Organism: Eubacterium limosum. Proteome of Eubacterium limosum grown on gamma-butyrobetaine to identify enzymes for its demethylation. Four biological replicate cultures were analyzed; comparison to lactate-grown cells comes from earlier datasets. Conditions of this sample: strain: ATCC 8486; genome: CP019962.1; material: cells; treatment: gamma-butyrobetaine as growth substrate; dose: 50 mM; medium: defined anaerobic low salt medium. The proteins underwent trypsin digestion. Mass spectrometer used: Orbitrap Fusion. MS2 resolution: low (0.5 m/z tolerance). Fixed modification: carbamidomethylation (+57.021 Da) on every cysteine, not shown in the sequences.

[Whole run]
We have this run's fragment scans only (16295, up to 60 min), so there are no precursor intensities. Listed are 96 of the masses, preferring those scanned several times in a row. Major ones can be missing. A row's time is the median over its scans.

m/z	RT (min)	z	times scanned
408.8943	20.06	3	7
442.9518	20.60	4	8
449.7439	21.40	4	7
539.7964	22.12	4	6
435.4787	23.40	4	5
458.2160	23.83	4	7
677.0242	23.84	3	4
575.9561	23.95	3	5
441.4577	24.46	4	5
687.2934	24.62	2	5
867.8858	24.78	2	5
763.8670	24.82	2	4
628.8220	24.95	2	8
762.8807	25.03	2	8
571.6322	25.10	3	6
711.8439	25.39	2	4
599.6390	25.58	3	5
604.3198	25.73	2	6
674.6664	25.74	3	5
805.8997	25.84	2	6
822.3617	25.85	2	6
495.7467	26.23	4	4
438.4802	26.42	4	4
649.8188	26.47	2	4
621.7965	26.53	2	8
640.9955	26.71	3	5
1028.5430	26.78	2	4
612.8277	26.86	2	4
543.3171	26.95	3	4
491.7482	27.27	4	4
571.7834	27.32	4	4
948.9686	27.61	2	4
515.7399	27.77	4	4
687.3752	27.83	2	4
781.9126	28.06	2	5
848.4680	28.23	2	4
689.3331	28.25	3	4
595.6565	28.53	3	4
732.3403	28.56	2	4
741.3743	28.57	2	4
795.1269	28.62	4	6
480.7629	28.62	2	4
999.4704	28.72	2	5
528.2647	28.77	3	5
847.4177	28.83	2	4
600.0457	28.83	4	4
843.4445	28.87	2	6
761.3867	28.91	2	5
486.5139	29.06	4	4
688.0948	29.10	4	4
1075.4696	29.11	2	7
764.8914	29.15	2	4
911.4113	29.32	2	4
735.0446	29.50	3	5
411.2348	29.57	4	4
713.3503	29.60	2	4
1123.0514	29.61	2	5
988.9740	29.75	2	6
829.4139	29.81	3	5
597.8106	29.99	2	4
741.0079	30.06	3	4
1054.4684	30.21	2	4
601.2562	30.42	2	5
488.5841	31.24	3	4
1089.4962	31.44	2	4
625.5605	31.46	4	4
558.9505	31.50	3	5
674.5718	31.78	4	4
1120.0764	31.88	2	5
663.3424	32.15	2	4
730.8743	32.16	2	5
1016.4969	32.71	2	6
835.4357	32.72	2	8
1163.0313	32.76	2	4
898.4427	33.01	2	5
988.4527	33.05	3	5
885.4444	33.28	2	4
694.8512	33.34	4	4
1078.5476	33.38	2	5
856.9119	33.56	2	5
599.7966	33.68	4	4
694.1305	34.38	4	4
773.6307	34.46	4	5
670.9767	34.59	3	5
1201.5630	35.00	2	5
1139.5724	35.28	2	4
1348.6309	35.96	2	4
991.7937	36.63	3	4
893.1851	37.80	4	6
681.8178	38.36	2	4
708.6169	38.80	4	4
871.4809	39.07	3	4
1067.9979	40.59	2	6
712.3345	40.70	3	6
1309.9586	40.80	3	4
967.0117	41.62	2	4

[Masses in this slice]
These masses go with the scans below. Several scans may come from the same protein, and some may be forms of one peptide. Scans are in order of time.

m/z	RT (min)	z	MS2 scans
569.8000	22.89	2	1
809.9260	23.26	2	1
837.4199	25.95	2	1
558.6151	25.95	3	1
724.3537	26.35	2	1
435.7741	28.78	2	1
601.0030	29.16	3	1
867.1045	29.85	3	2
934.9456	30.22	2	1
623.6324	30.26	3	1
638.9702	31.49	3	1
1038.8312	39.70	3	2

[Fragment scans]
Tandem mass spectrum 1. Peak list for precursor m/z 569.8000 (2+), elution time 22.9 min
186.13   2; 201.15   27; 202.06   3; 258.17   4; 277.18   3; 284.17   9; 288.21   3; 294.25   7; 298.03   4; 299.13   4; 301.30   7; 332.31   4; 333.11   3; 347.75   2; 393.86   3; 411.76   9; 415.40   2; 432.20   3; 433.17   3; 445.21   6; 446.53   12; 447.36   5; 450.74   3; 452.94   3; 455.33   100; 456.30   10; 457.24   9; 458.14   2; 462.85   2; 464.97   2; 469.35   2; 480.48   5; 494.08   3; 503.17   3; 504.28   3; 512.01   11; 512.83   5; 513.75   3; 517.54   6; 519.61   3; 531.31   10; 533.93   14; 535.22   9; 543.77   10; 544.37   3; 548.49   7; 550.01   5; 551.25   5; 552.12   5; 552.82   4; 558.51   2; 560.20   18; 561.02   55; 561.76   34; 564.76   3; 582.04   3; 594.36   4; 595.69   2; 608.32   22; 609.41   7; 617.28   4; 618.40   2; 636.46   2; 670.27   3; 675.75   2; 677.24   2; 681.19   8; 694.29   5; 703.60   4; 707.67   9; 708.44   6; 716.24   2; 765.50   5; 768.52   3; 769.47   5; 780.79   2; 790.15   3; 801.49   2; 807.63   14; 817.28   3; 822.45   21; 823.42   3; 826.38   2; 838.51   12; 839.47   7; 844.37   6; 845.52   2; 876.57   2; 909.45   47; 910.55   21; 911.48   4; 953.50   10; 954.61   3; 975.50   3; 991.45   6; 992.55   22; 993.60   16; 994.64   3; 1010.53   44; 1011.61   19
Proposed peptide: KGDMVYLGQK
Conf.: 99%
From: Ion-translocating oxidoreductase complex subunit C (rnfC, A0AAC9QXY9)
Marked peaks:
m/z 332.31: y(3)
m/z 608.32: y(5)
m/z 838.51: y(7)
m/z 953.50: y(8)
m/z 1010.53: y(9)
m/z 186.13: b(2)
m/z 301.30: b(3)
m/z 432.20: b(4)
m/z 531.31: b(5)
m/z 694.29: b(6)
m/z 992.55: b(9)
m/z 258.17: y(2)-NH3
m/z 284.17: b(3)-NH3
m/z 975.50: b(9)-NH3
m/z 561.02: prec-H2O^2
m/z 561.76: prec-NH3^2
m/z 609.41: y(5) 13C
m/z 839.47: y(7) 13C
m/z 954.61: y(8) 13C
m/z 993.60: b(9) 13C
m/z 1011.61: y(9) 13C

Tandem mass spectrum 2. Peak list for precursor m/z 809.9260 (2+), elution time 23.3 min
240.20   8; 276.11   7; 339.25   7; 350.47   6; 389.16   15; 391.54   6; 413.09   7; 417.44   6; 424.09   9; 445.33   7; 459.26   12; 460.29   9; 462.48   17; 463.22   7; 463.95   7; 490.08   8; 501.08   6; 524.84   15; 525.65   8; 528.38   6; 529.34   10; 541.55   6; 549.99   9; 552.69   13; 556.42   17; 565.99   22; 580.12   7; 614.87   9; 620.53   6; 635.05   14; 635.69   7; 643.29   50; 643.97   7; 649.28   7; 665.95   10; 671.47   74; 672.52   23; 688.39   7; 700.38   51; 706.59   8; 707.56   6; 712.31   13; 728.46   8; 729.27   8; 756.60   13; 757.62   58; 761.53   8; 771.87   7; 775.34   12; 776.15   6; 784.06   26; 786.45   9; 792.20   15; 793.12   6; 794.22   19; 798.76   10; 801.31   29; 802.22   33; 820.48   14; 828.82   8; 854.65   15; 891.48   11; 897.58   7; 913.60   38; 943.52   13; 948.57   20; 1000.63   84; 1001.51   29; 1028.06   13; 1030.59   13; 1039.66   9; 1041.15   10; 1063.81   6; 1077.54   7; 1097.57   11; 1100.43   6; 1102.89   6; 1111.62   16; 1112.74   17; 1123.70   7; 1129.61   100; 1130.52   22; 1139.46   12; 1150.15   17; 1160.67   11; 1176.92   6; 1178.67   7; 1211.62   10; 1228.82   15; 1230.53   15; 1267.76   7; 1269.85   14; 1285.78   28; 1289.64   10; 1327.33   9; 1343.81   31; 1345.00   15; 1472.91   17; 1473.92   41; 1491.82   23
Proposed peptide: GYIGVESNKPNAIEK
Conf.: 99%
From: Ion-translocating oxidoreductase complex subunit C (rnfC, A0AAC9QXY9)
Marked peaks:
m/z 276.11: y(2)
m/z 671.47: y(6)
m/z 913.60: y(8)
m/z 1000.63: y(9)
m/z 501.08: y(9)^2
m/z 1129.61: y(10)
m/z 1228.82: y(11)
m/z 614.87: y(11)^2
m/z 1285.78: y(12)
m/z 643.29: y(12)^2
m/z 820.48: b(8)
m/z 948.57: b(9)
m/z 1343.81: b(13)
m/z 1472.91: b(14)
m/z 1111.62: y(10)-H2O
m/z 1267.76: y(12)-H2O
m/z 688.39: b(7)-H2O
m/z 556.42: y(5)-H2O or y(10)-H2O^2
m/z 801.31: prec-H2O^2
m/z 672.52: y(6) 13C
m/z 1001.51: y(9) 13C
m/z 1130.52: y(10) 13C
m/z 1345.00: b(13) 13C

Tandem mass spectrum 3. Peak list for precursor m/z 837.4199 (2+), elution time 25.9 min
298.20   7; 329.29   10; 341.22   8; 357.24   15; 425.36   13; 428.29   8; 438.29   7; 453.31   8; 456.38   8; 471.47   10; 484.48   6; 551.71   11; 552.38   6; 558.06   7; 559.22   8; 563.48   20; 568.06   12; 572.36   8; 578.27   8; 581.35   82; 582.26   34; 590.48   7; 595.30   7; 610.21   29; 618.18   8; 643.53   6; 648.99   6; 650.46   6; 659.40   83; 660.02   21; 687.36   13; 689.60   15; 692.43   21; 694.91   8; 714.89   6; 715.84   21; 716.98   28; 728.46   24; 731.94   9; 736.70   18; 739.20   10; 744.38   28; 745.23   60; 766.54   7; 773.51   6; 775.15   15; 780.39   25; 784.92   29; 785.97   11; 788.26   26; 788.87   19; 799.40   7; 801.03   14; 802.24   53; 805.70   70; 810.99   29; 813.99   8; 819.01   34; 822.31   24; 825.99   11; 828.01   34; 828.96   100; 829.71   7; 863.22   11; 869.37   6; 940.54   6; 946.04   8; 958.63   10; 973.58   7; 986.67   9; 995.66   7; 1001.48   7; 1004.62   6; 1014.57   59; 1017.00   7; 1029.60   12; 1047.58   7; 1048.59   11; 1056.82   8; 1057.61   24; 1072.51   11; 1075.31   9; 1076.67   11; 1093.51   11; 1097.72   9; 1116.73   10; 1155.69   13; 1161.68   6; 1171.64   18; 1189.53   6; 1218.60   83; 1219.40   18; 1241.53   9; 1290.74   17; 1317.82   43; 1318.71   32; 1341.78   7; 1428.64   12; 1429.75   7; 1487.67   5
Proposed peptide: DAGIVGM(+15.99)GGATFPTHVK
Conf.: 99%
From: Ion-translocating oxidoreductase complex subunit C (rnfC, A0AAC9QXY9)
Marked peaks:
m/z 484.48: y(4)
m/z 581.35: y(5)
m/z 728.46: y(6)
m/z 1014.57: y(10)
m/z 1161.68: y(11)
m/z 1218.60: y(12)
m/z 1317.82: y(13)
m/z 659.40: y(13)^2
m/z 715.84: y(14)^2
m/z 1487.67: y(15)
m/z 744.38: y(15)^2
m/z 357.24: b(4)
m/z 456.38: b(5)
m/z 1093.51: b(12)
m/z 1428.64: b(15)
m/z 714.89: b(15)^2
m/z 940.54: y(9)-NH3
m/z 572.36: y(11)-H2O^2
m/z 438.29: b(5)-H2O
m/z 329.29: a(4)
m/z 428.29: a(5)
m/z 828.01: prec-H2O^2
m/z 582.26: y(5) 13C
m/z 1318.71: y(13) 13C
m/z 1429.75: b(15) 13C

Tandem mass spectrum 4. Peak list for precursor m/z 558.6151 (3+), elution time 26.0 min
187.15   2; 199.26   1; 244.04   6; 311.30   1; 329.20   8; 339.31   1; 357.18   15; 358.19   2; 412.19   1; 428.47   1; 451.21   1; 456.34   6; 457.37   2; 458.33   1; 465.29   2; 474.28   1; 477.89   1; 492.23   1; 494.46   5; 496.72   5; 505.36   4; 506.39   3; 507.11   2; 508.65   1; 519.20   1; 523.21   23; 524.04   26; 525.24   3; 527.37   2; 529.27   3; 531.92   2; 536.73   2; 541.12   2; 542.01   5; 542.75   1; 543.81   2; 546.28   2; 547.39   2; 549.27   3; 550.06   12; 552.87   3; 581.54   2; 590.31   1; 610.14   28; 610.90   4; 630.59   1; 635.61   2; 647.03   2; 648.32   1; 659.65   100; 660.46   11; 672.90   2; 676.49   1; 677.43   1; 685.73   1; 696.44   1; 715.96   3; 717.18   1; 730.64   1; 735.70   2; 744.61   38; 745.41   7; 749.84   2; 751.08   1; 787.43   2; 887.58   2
Same neutral mass as scan 3, at another charge and at about the same time. Shared peaks include scan 3's b(4), b(5), y(13)^2, y(14)^2 and y(15)^2.
Proposed peptide: DAGIVGM(+15.99)GGATFPTHVK
Conf.: 99%
From: Ion-translocating oxidoreductase complex subunit C (rnfC, A0AAC9QXY9)
Marked peaks:
m/z 610.14: y(12)^2
m/z 659.65: y(13)^2
m/z 715.96: y(14)^2
m/z 744.61: y(15)^2
m/z 187.15: b(2)
m/z 244.04: b(3)
m/z 357.18: b(4)
m/z 456.34: b(5)
m/z 552.87: prec-H2O^3
m/z 358.19: b(4) 13C
m/z 457.37: b(5) 13C

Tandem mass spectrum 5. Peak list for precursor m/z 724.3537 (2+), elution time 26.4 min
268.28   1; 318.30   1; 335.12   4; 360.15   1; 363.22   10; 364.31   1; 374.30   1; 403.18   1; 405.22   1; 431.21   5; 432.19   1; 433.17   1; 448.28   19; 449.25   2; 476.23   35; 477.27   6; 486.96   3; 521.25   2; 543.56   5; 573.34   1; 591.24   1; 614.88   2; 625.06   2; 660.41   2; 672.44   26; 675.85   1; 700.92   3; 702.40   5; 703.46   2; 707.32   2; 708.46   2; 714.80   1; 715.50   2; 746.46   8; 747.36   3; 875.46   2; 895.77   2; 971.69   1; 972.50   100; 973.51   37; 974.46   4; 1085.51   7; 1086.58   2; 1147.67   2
Proposed peptide: GAAYIPEPSNCIR
Conf.: 99%
From: Ion-translocating oxidoreductase complex subunit C (rnfC, A0AAC9QXY9)
Marked peaks:
m/z 448.28: y(3)
m/z 746.46: y(6)
m/z 972.50: y(8)
m/z 486.96: y(8)^2
m/z 1085.51: y(9)
m/z 543.56: y(9)^2
m/z 660.41: y(11)^2
m/z 363.22: b(4)
m/z 476.23: b(5)
m/z 573.34: b(6)
m/z 702.40: b(7)
m/z 431.21: y(3)-NH3
m/z 335.12: a(4)
m/z 715.50: prec-H2O^2
m/z 364.31: b(4) 13C
m/z 432.19: y(3)-NH3 13C
m/z 449.25: y(3) 13C
m/z 477.27: b(5) 13C
m/z 703.46: b(7) 13C
m/z 747.36: y(6) 13C
m/z 973.51: y(8) 13C
m/z 1086.58: y(9) 13C

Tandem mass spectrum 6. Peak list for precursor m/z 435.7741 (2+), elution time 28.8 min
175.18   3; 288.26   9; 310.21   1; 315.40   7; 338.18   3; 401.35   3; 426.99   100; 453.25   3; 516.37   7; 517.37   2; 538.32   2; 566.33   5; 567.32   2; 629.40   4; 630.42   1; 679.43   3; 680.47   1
Proposed peptide: QIIDIIR
Conf.: 99%
From: Ion-translocating oxidoreductase complex subunit C (rnfC, A0AAC9QXY9)
Marked peaks:
m/z 175.18: y(1)
m/z 288.26: y(2)
m/z 401.35: y(3)
m/z 516.37: y(4)
m/z 629.40: y(5)
m/z 315.40: y(5)^2
m/z 338.18: b(3)-NH3
m/z 453.25: b(4)-NH3
m/z 566.33: b(5)-NH3
m/z 679.43: b(6)-NH3
m/z 426.99: prec-H2O^2
m/z 517.37: y(4) 13C
m/z 567.32: b(5)-NH3 13C
m/z 630.42: y(5) 13C
m/z 680.47: b(6)-NH3 13C

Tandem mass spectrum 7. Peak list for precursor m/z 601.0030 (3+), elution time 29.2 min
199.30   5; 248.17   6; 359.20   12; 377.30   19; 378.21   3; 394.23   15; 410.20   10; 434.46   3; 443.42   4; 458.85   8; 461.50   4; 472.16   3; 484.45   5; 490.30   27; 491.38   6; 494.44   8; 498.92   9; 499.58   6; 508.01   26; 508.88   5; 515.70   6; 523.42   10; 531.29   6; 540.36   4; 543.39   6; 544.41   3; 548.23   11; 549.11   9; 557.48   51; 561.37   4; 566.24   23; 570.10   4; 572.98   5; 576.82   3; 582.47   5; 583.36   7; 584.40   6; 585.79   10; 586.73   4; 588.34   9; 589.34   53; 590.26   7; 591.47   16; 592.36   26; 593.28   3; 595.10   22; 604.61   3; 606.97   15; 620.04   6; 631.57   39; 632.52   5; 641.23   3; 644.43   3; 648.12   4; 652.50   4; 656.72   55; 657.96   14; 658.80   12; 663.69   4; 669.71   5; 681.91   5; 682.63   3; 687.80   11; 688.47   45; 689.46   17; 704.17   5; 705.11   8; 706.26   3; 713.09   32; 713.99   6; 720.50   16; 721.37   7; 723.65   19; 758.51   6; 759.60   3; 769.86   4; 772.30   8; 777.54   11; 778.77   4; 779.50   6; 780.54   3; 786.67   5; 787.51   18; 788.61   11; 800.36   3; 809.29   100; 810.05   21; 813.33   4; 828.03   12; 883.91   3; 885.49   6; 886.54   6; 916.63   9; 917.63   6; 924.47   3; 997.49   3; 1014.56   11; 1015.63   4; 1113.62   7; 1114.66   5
Proposed peptide: AITEKDNIEVVVLETK
Conf.: 99%
From: Ion-translocating oxidoreductase complex subunit C (rnfC, A0AAC9QXY9)
Marked peaks:
m/z 248.17: y(2)
m/z 377.30: y(3)
m/z 490.30: y(4)
m/z 589.34: y(5)
m/z 688.47: y(6)
m/z 787.51: y(7)
m/z 394.23: y(7)^2
m/z 916.63: y(8)
m/z 458.85: y(8)^2
m/z 758.51: y(13)^2
m/z 809.29: y(14)^2
m/z 543.39: b(5)
m/z 772.30: b(7)
m/z 885.49: b(8)
m/z 1014.56: b(9)
m/z 508.01: b(9)^2
m/z 1113.62: b(10)
m/z 557.48: b(10)^2
m/z 606.97: b(11)^2
m/z 656.72: b(12)^2
m/z 713.09: b(13)^2
m/z 777.54: b(14)^2
m/z 828.03: b(15)^2
m/z 359.20: y(3)-H2O
m/z 498.92: b(9)-H2O^2
m/z 595.10: prec-H2O^3
m/z 378.21: y(3) 13C
m/z 491.38: y(4) 13C
m/z 544.41: b(5) 13C
m/z 590.26: y(5) 13C
m/z 689.46: y(6) 13C
m/z 788.61: y(7) 13C
m/z 917.63: y(8) 13C
m/z 1015.63: b(9) 13C
m/z 1114.66: b(10) 13C

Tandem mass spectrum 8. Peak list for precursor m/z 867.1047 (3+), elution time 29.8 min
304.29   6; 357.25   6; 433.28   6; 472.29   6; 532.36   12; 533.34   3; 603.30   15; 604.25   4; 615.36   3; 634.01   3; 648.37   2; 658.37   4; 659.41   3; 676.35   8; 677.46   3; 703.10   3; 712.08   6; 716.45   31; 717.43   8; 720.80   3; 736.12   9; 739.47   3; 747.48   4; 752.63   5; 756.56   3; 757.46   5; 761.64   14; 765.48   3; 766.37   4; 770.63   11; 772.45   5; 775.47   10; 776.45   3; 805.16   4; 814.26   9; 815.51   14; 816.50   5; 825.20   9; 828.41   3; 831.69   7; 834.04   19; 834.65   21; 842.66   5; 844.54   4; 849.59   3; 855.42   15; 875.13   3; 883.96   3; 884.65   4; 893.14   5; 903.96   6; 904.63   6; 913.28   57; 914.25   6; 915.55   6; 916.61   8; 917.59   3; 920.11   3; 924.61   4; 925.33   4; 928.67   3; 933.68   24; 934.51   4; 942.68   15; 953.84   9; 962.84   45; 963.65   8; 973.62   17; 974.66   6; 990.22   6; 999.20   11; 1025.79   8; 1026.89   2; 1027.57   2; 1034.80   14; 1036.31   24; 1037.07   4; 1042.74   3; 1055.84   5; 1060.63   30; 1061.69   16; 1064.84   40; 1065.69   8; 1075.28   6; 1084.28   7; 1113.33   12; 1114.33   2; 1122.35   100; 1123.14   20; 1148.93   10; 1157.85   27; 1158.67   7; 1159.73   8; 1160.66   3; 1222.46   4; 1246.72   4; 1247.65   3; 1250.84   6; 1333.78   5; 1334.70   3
Proposed peptide: VGEAN(+0.98)GFVSAPVHSSVSGTVIAVEER
Conf.: 98%
From: Ion-translocating oxidoreductase complex subunit C (rnfC, A0AAC9QXY9)
Marked peaks:
m/z 304.29: y(2)
m/z 433.28: y(3)
m/z 532.36: y(4)
m/z 603.30: y(5)
m/z 716.45: y(6)
m/z 815.51: y(7)
m/z 916.61: y(8)
m/z 973.62: y(9)
m/z 1060.63: y(10)
m/z 1159.73: y(11)
m/z 1246.72: y(12)
m/z 1333.78: y(13)
m/z 736.12: y(14)^2
m/z 913.28: y(18)^2
m/z 962.84: y(19)^2
m/z 1036.31: y(20)^2
m/z 1064.84: y(21)^2
m/z 1122.35: y(22)^2
m/z 1157.85: y(23)^2
m/z 1250.84: y(25)^2
m/z 357.25: b(4)
m/z 472.29: b(5)
m/z 676.35: b(7)
m/z 775.47: b(8)
m/z 634.01: b(13)^2
m/z 770.63: b(16)^2
m/z 814.26: b(17)^2
m/z 942.68: b(20)^2
m/z 999.20: b(21)^2
m/z 1034.80: b(22)^2
m/z 825.20: y(16)-H2O^2
m/z 1113.33: y(22)-H2O^2
m/z 761.64: b(16)-H2O^2
m/z 1025.79: b(22)-H2O^2
m/z 933.68: b(20)-H2O^2 or b(10)
m/z 1148.93: b(24)^2 or y(23)-H2O^2
m/z 533.34: y(4) 13C
m/z 604.25: y(5) 13C
m/z 717.43: y(6) 13C
m/z 816.50: y(7) 13C
m/z 917.59: y(8) 13C
m/z 974.66: y(9) 13C
m/z 1061.69: y(10) 13C
m/z 1160.66: y(11) 13C
m/z 1247.65: y(12) 13C
m/z 1334.70: y(13) 13C

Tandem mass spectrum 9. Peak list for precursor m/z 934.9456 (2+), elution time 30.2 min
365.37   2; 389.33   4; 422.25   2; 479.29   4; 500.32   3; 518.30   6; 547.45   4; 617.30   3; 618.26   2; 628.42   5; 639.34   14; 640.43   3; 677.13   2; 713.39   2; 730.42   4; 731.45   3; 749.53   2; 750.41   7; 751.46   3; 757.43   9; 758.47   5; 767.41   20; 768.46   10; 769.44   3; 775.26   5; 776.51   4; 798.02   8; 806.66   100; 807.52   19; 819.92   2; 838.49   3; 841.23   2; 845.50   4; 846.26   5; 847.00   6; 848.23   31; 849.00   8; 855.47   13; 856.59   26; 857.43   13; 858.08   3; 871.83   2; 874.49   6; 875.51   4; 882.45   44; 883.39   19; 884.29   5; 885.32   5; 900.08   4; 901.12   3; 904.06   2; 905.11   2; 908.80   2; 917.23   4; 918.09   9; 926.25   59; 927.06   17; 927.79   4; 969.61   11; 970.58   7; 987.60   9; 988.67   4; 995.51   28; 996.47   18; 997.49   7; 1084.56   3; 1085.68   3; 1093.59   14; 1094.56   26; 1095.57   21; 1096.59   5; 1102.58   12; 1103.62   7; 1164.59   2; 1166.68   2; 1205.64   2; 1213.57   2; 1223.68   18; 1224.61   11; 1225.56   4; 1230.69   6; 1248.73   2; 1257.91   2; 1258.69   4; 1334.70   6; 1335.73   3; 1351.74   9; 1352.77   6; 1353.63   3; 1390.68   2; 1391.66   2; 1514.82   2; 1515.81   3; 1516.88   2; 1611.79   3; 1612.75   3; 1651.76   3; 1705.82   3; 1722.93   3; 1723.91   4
Proposed peptide: VGTPYQEVIDQCGGFAK
Conf.: 99%
From: Ion-translocating oxidoreductase complex subunit C (rnfC, A0AAC9QXY9)
Marked peaks:
m/z 365.37: y(3)
m/z 422.25: y(4)
m/z 479.29: y(5)
m/z 639.34: y(6)
m/z 767.41: y(7)
m/z 882.45: y(8)
m/z 995.51: y(9)
m/z 1094.56: y(10)
m/z 1223.68: y(11)
m/z 1351.74: y(12)
m/z 1514.82: y(13)
m/z 1611.79: y(14)
m/z 806.66: y(14)^2
m/z 518.30: b(5)
m/z 874.49: b(8)
m/z 987.60: b(9)
m/z 1102.58: b(10)
m/z 1230.69: b(11)
m/z 1390.68: b(12)
m/z 1651.76: b(15)
m/z 1722.93: b(16)
m/z 750.41: y(7)-NH3
m/z 1205.64: y(11)-H2O
m/z 1334.70: y(12)-NH3
m/z 848.23: y(15)-H2O^2
m/z 500.32: b(5)-H2O
m/z 628.42: b(6)-H2O
m/z 757.43: b(7)-H2O
m/z 969.61: b(9)-H2O
m/z 1084.56: b(10)-H2O
m/z 1213.57: b(11)-NH3
m/z 1705.82: b(16)-NH3
m/z 926.25: prec-H2O^2
m/z 640.43: y(6) 13C
m/z 751.46: y(7)-NH3 13C
m/z 768.46: y(7) 13C
m/z 875.51: b(8) 13C
m/z 883.39: y(8) 13C
m/z 988.67: b(9) 13C
m/z 996.47: y(9) 13C
m/z 1095.57: y(10) 13C
m/z 1103.62: b(10) 13C
m/z 1224.61: y(11) 13C
m/z 1335.73: y(12)-NH3 13C
m/z 1352.77: y(12) 13C
m/z 1612.75: y(14) 13C
m/z 1723.91: b(16) 13C

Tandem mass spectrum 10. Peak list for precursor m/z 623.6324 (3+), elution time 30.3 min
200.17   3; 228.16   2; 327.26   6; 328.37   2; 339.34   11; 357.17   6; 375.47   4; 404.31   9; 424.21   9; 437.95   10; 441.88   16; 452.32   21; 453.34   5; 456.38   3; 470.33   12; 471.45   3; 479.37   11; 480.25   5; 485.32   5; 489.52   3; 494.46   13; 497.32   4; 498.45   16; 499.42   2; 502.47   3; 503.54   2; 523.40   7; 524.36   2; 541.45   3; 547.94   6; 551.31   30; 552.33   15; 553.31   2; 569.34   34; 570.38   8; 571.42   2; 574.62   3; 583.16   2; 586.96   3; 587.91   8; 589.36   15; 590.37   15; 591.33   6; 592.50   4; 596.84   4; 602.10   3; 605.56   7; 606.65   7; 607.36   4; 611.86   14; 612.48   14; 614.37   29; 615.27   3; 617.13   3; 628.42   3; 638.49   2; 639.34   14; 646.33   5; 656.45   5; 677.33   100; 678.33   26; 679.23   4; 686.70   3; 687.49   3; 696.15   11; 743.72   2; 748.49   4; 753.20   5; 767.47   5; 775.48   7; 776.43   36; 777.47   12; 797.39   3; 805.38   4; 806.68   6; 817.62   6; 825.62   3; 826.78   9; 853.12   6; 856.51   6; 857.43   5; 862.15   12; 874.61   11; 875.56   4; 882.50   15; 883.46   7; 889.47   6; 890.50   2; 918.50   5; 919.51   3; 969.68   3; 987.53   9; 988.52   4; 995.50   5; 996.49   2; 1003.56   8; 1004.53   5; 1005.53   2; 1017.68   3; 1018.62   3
The same neutral mass as scan 9, in a different charge state and at about the same time. Shared peaks include scan 9's b(8), b(9), y(5), y(6), y(7), y(8) and y(9).
Proposed peptide: VGTPYQEVIDQCGGFAK
Conf.: 99%
From: Ion-translocating oxidoreductase complex subunit C (rnfC, A0AAC9QXY9)
Marked peaks:
m/z 479.37: y(5)
m/z 639.34: y(6)
m/z 767.47: y(7)
m/z 882.50: y(8)
m/z 441.88: y(8)^2
m/z 995.50: y(9)
m/z 498.45: y(9)^2
m/z 612.48: y(11)^2
m/z 646.33: b(6)
m/z 775.48: b(7)
m/z 874.61: b(8)
m/z 437.95: b(8)^2
m/z 987.53: b(9)
m/z 494.46: b(9)^2
m/z 696.15: b(12)^2
m/z 826.78: b(15)^2
m/z 862.15: b(16)^2
m/z 404.31: y(4)-H2O
m/z 875.56: b(8) 13C
m/z 883.46: y(8) 13C
m/z 988.52: b(9) 13C
m/z 996.49: y(9) 13C

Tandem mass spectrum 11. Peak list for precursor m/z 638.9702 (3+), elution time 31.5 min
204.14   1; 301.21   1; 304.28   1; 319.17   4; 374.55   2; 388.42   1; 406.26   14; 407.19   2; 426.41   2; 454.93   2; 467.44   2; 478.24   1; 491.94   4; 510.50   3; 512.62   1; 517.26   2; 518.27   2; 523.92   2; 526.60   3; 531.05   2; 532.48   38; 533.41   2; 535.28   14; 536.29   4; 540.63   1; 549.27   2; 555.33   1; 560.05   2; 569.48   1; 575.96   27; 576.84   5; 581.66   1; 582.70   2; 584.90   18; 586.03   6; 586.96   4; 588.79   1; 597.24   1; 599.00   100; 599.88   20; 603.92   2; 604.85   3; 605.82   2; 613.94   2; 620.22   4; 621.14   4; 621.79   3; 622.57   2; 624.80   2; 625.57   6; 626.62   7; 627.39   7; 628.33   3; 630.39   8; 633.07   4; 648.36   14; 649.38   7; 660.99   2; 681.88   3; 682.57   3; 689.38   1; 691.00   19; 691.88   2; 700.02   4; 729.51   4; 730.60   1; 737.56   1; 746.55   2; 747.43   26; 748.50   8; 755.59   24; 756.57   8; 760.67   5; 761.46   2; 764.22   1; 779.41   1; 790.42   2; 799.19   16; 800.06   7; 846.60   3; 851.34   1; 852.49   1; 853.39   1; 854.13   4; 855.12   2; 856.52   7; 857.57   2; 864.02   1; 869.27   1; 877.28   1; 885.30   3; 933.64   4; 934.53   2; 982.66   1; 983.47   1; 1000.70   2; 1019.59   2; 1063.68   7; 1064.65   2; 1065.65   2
Proposed peptide: AHPN(+0.98)GEMIMSVVIESDGK
Conf.: 75%
From: Ion-translocating oxidoreductase complex subunit C (rnfC, A0AAC9QXY9), if the peptide is right
Marked peaks:
m/z 319.17: y(3)
m/z 406.26: y(4)
m/z 535.28: y(5)
m/z 648.36: y(6)
m/z 747.43: y(7)
m/z 846.60: y(8)
m/z 933.64: y(9)
m/z 532.48: y(10)^2
m/z 854.13: y(16)^2
m/z 491.94: b(9)^2
m/z 584.90: b(11)^2
m/z 691.00: b(13)^2
m/z 755.59: b(14)^2
m/z 799.19: b(15)^2
m/z 856.52: b(16)^2
m/z 630.39: y(6)-H2O
m/z 729.51: y(7)-H2O
m/z 575.96: b(11)-H2O^2
m/z 407.19: y(4) 13C
m/z 536.29: y(5) 13C
m/z 649.38: y(6) 13C
m/z 730.60: y(7)-H2O 13C
m/z 748.50: y(7) 13C
m/z 934.53: y(9) 13C

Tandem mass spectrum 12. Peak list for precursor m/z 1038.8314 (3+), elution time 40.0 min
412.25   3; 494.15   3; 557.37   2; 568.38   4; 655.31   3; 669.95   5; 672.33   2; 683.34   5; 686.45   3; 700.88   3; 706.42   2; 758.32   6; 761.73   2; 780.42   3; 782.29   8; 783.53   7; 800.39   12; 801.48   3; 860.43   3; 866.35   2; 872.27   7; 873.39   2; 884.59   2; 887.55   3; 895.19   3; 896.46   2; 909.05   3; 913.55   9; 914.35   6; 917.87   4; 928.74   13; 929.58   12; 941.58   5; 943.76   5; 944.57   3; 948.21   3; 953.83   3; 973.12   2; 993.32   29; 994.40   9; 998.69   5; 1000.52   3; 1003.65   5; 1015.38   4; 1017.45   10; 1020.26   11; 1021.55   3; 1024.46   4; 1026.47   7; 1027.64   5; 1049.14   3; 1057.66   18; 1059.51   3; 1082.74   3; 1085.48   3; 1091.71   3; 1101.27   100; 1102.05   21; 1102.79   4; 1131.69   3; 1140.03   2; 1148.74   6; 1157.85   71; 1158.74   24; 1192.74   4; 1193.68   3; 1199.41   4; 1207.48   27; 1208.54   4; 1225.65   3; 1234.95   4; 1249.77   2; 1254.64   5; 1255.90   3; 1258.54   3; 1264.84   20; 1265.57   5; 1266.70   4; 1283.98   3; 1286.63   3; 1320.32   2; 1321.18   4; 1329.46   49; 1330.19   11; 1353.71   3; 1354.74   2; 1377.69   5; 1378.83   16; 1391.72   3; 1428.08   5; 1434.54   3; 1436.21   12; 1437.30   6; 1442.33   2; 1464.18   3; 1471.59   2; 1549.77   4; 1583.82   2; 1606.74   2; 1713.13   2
Proposed peptide: unidentified

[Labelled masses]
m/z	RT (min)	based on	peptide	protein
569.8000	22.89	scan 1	KGDMVYLGQK	rnfC
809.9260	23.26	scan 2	GYIGVESNKPNAIEK	rnfC
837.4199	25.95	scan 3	DAGIVGM(+15.99)GGATFPTHVK	rnfC
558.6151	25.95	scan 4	DAGIVGM(+15.99)GGATFPTHVK	rnfC
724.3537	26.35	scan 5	GAAYIPEPSNCIR	rnfC
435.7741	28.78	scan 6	QIIDIIR	rnfC
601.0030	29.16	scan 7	AITEKDNIEVVVLETK	rnfC
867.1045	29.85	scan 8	VGEAN(+0.98)GFVSAPVHSSVSGTVIAVEER	rnfC
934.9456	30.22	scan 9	VGTPYQEVIDQCGGFAK	rnfC
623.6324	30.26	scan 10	VGTPYQEVIDQCGGFAK	rnfC
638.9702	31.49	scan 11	AHPN(+0.98)GEMIMSVVIESDGK (uncertain)	rnfC, if the peptide is right
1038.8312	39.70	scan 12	not assigned	-

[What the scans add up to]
- Scans 1, 2, 3, 4, 5, 6, 7, 8, 9 and 10: 8 peptides of Ion-translocating oxidoreductase complex subunit C (rnfC, A0AAC9QXY9). These scans cover residues 55-90, 128-151, 204-218, 222-237, 309-325 and 361-373 of its 446 residues. Scan 11 may belong here too.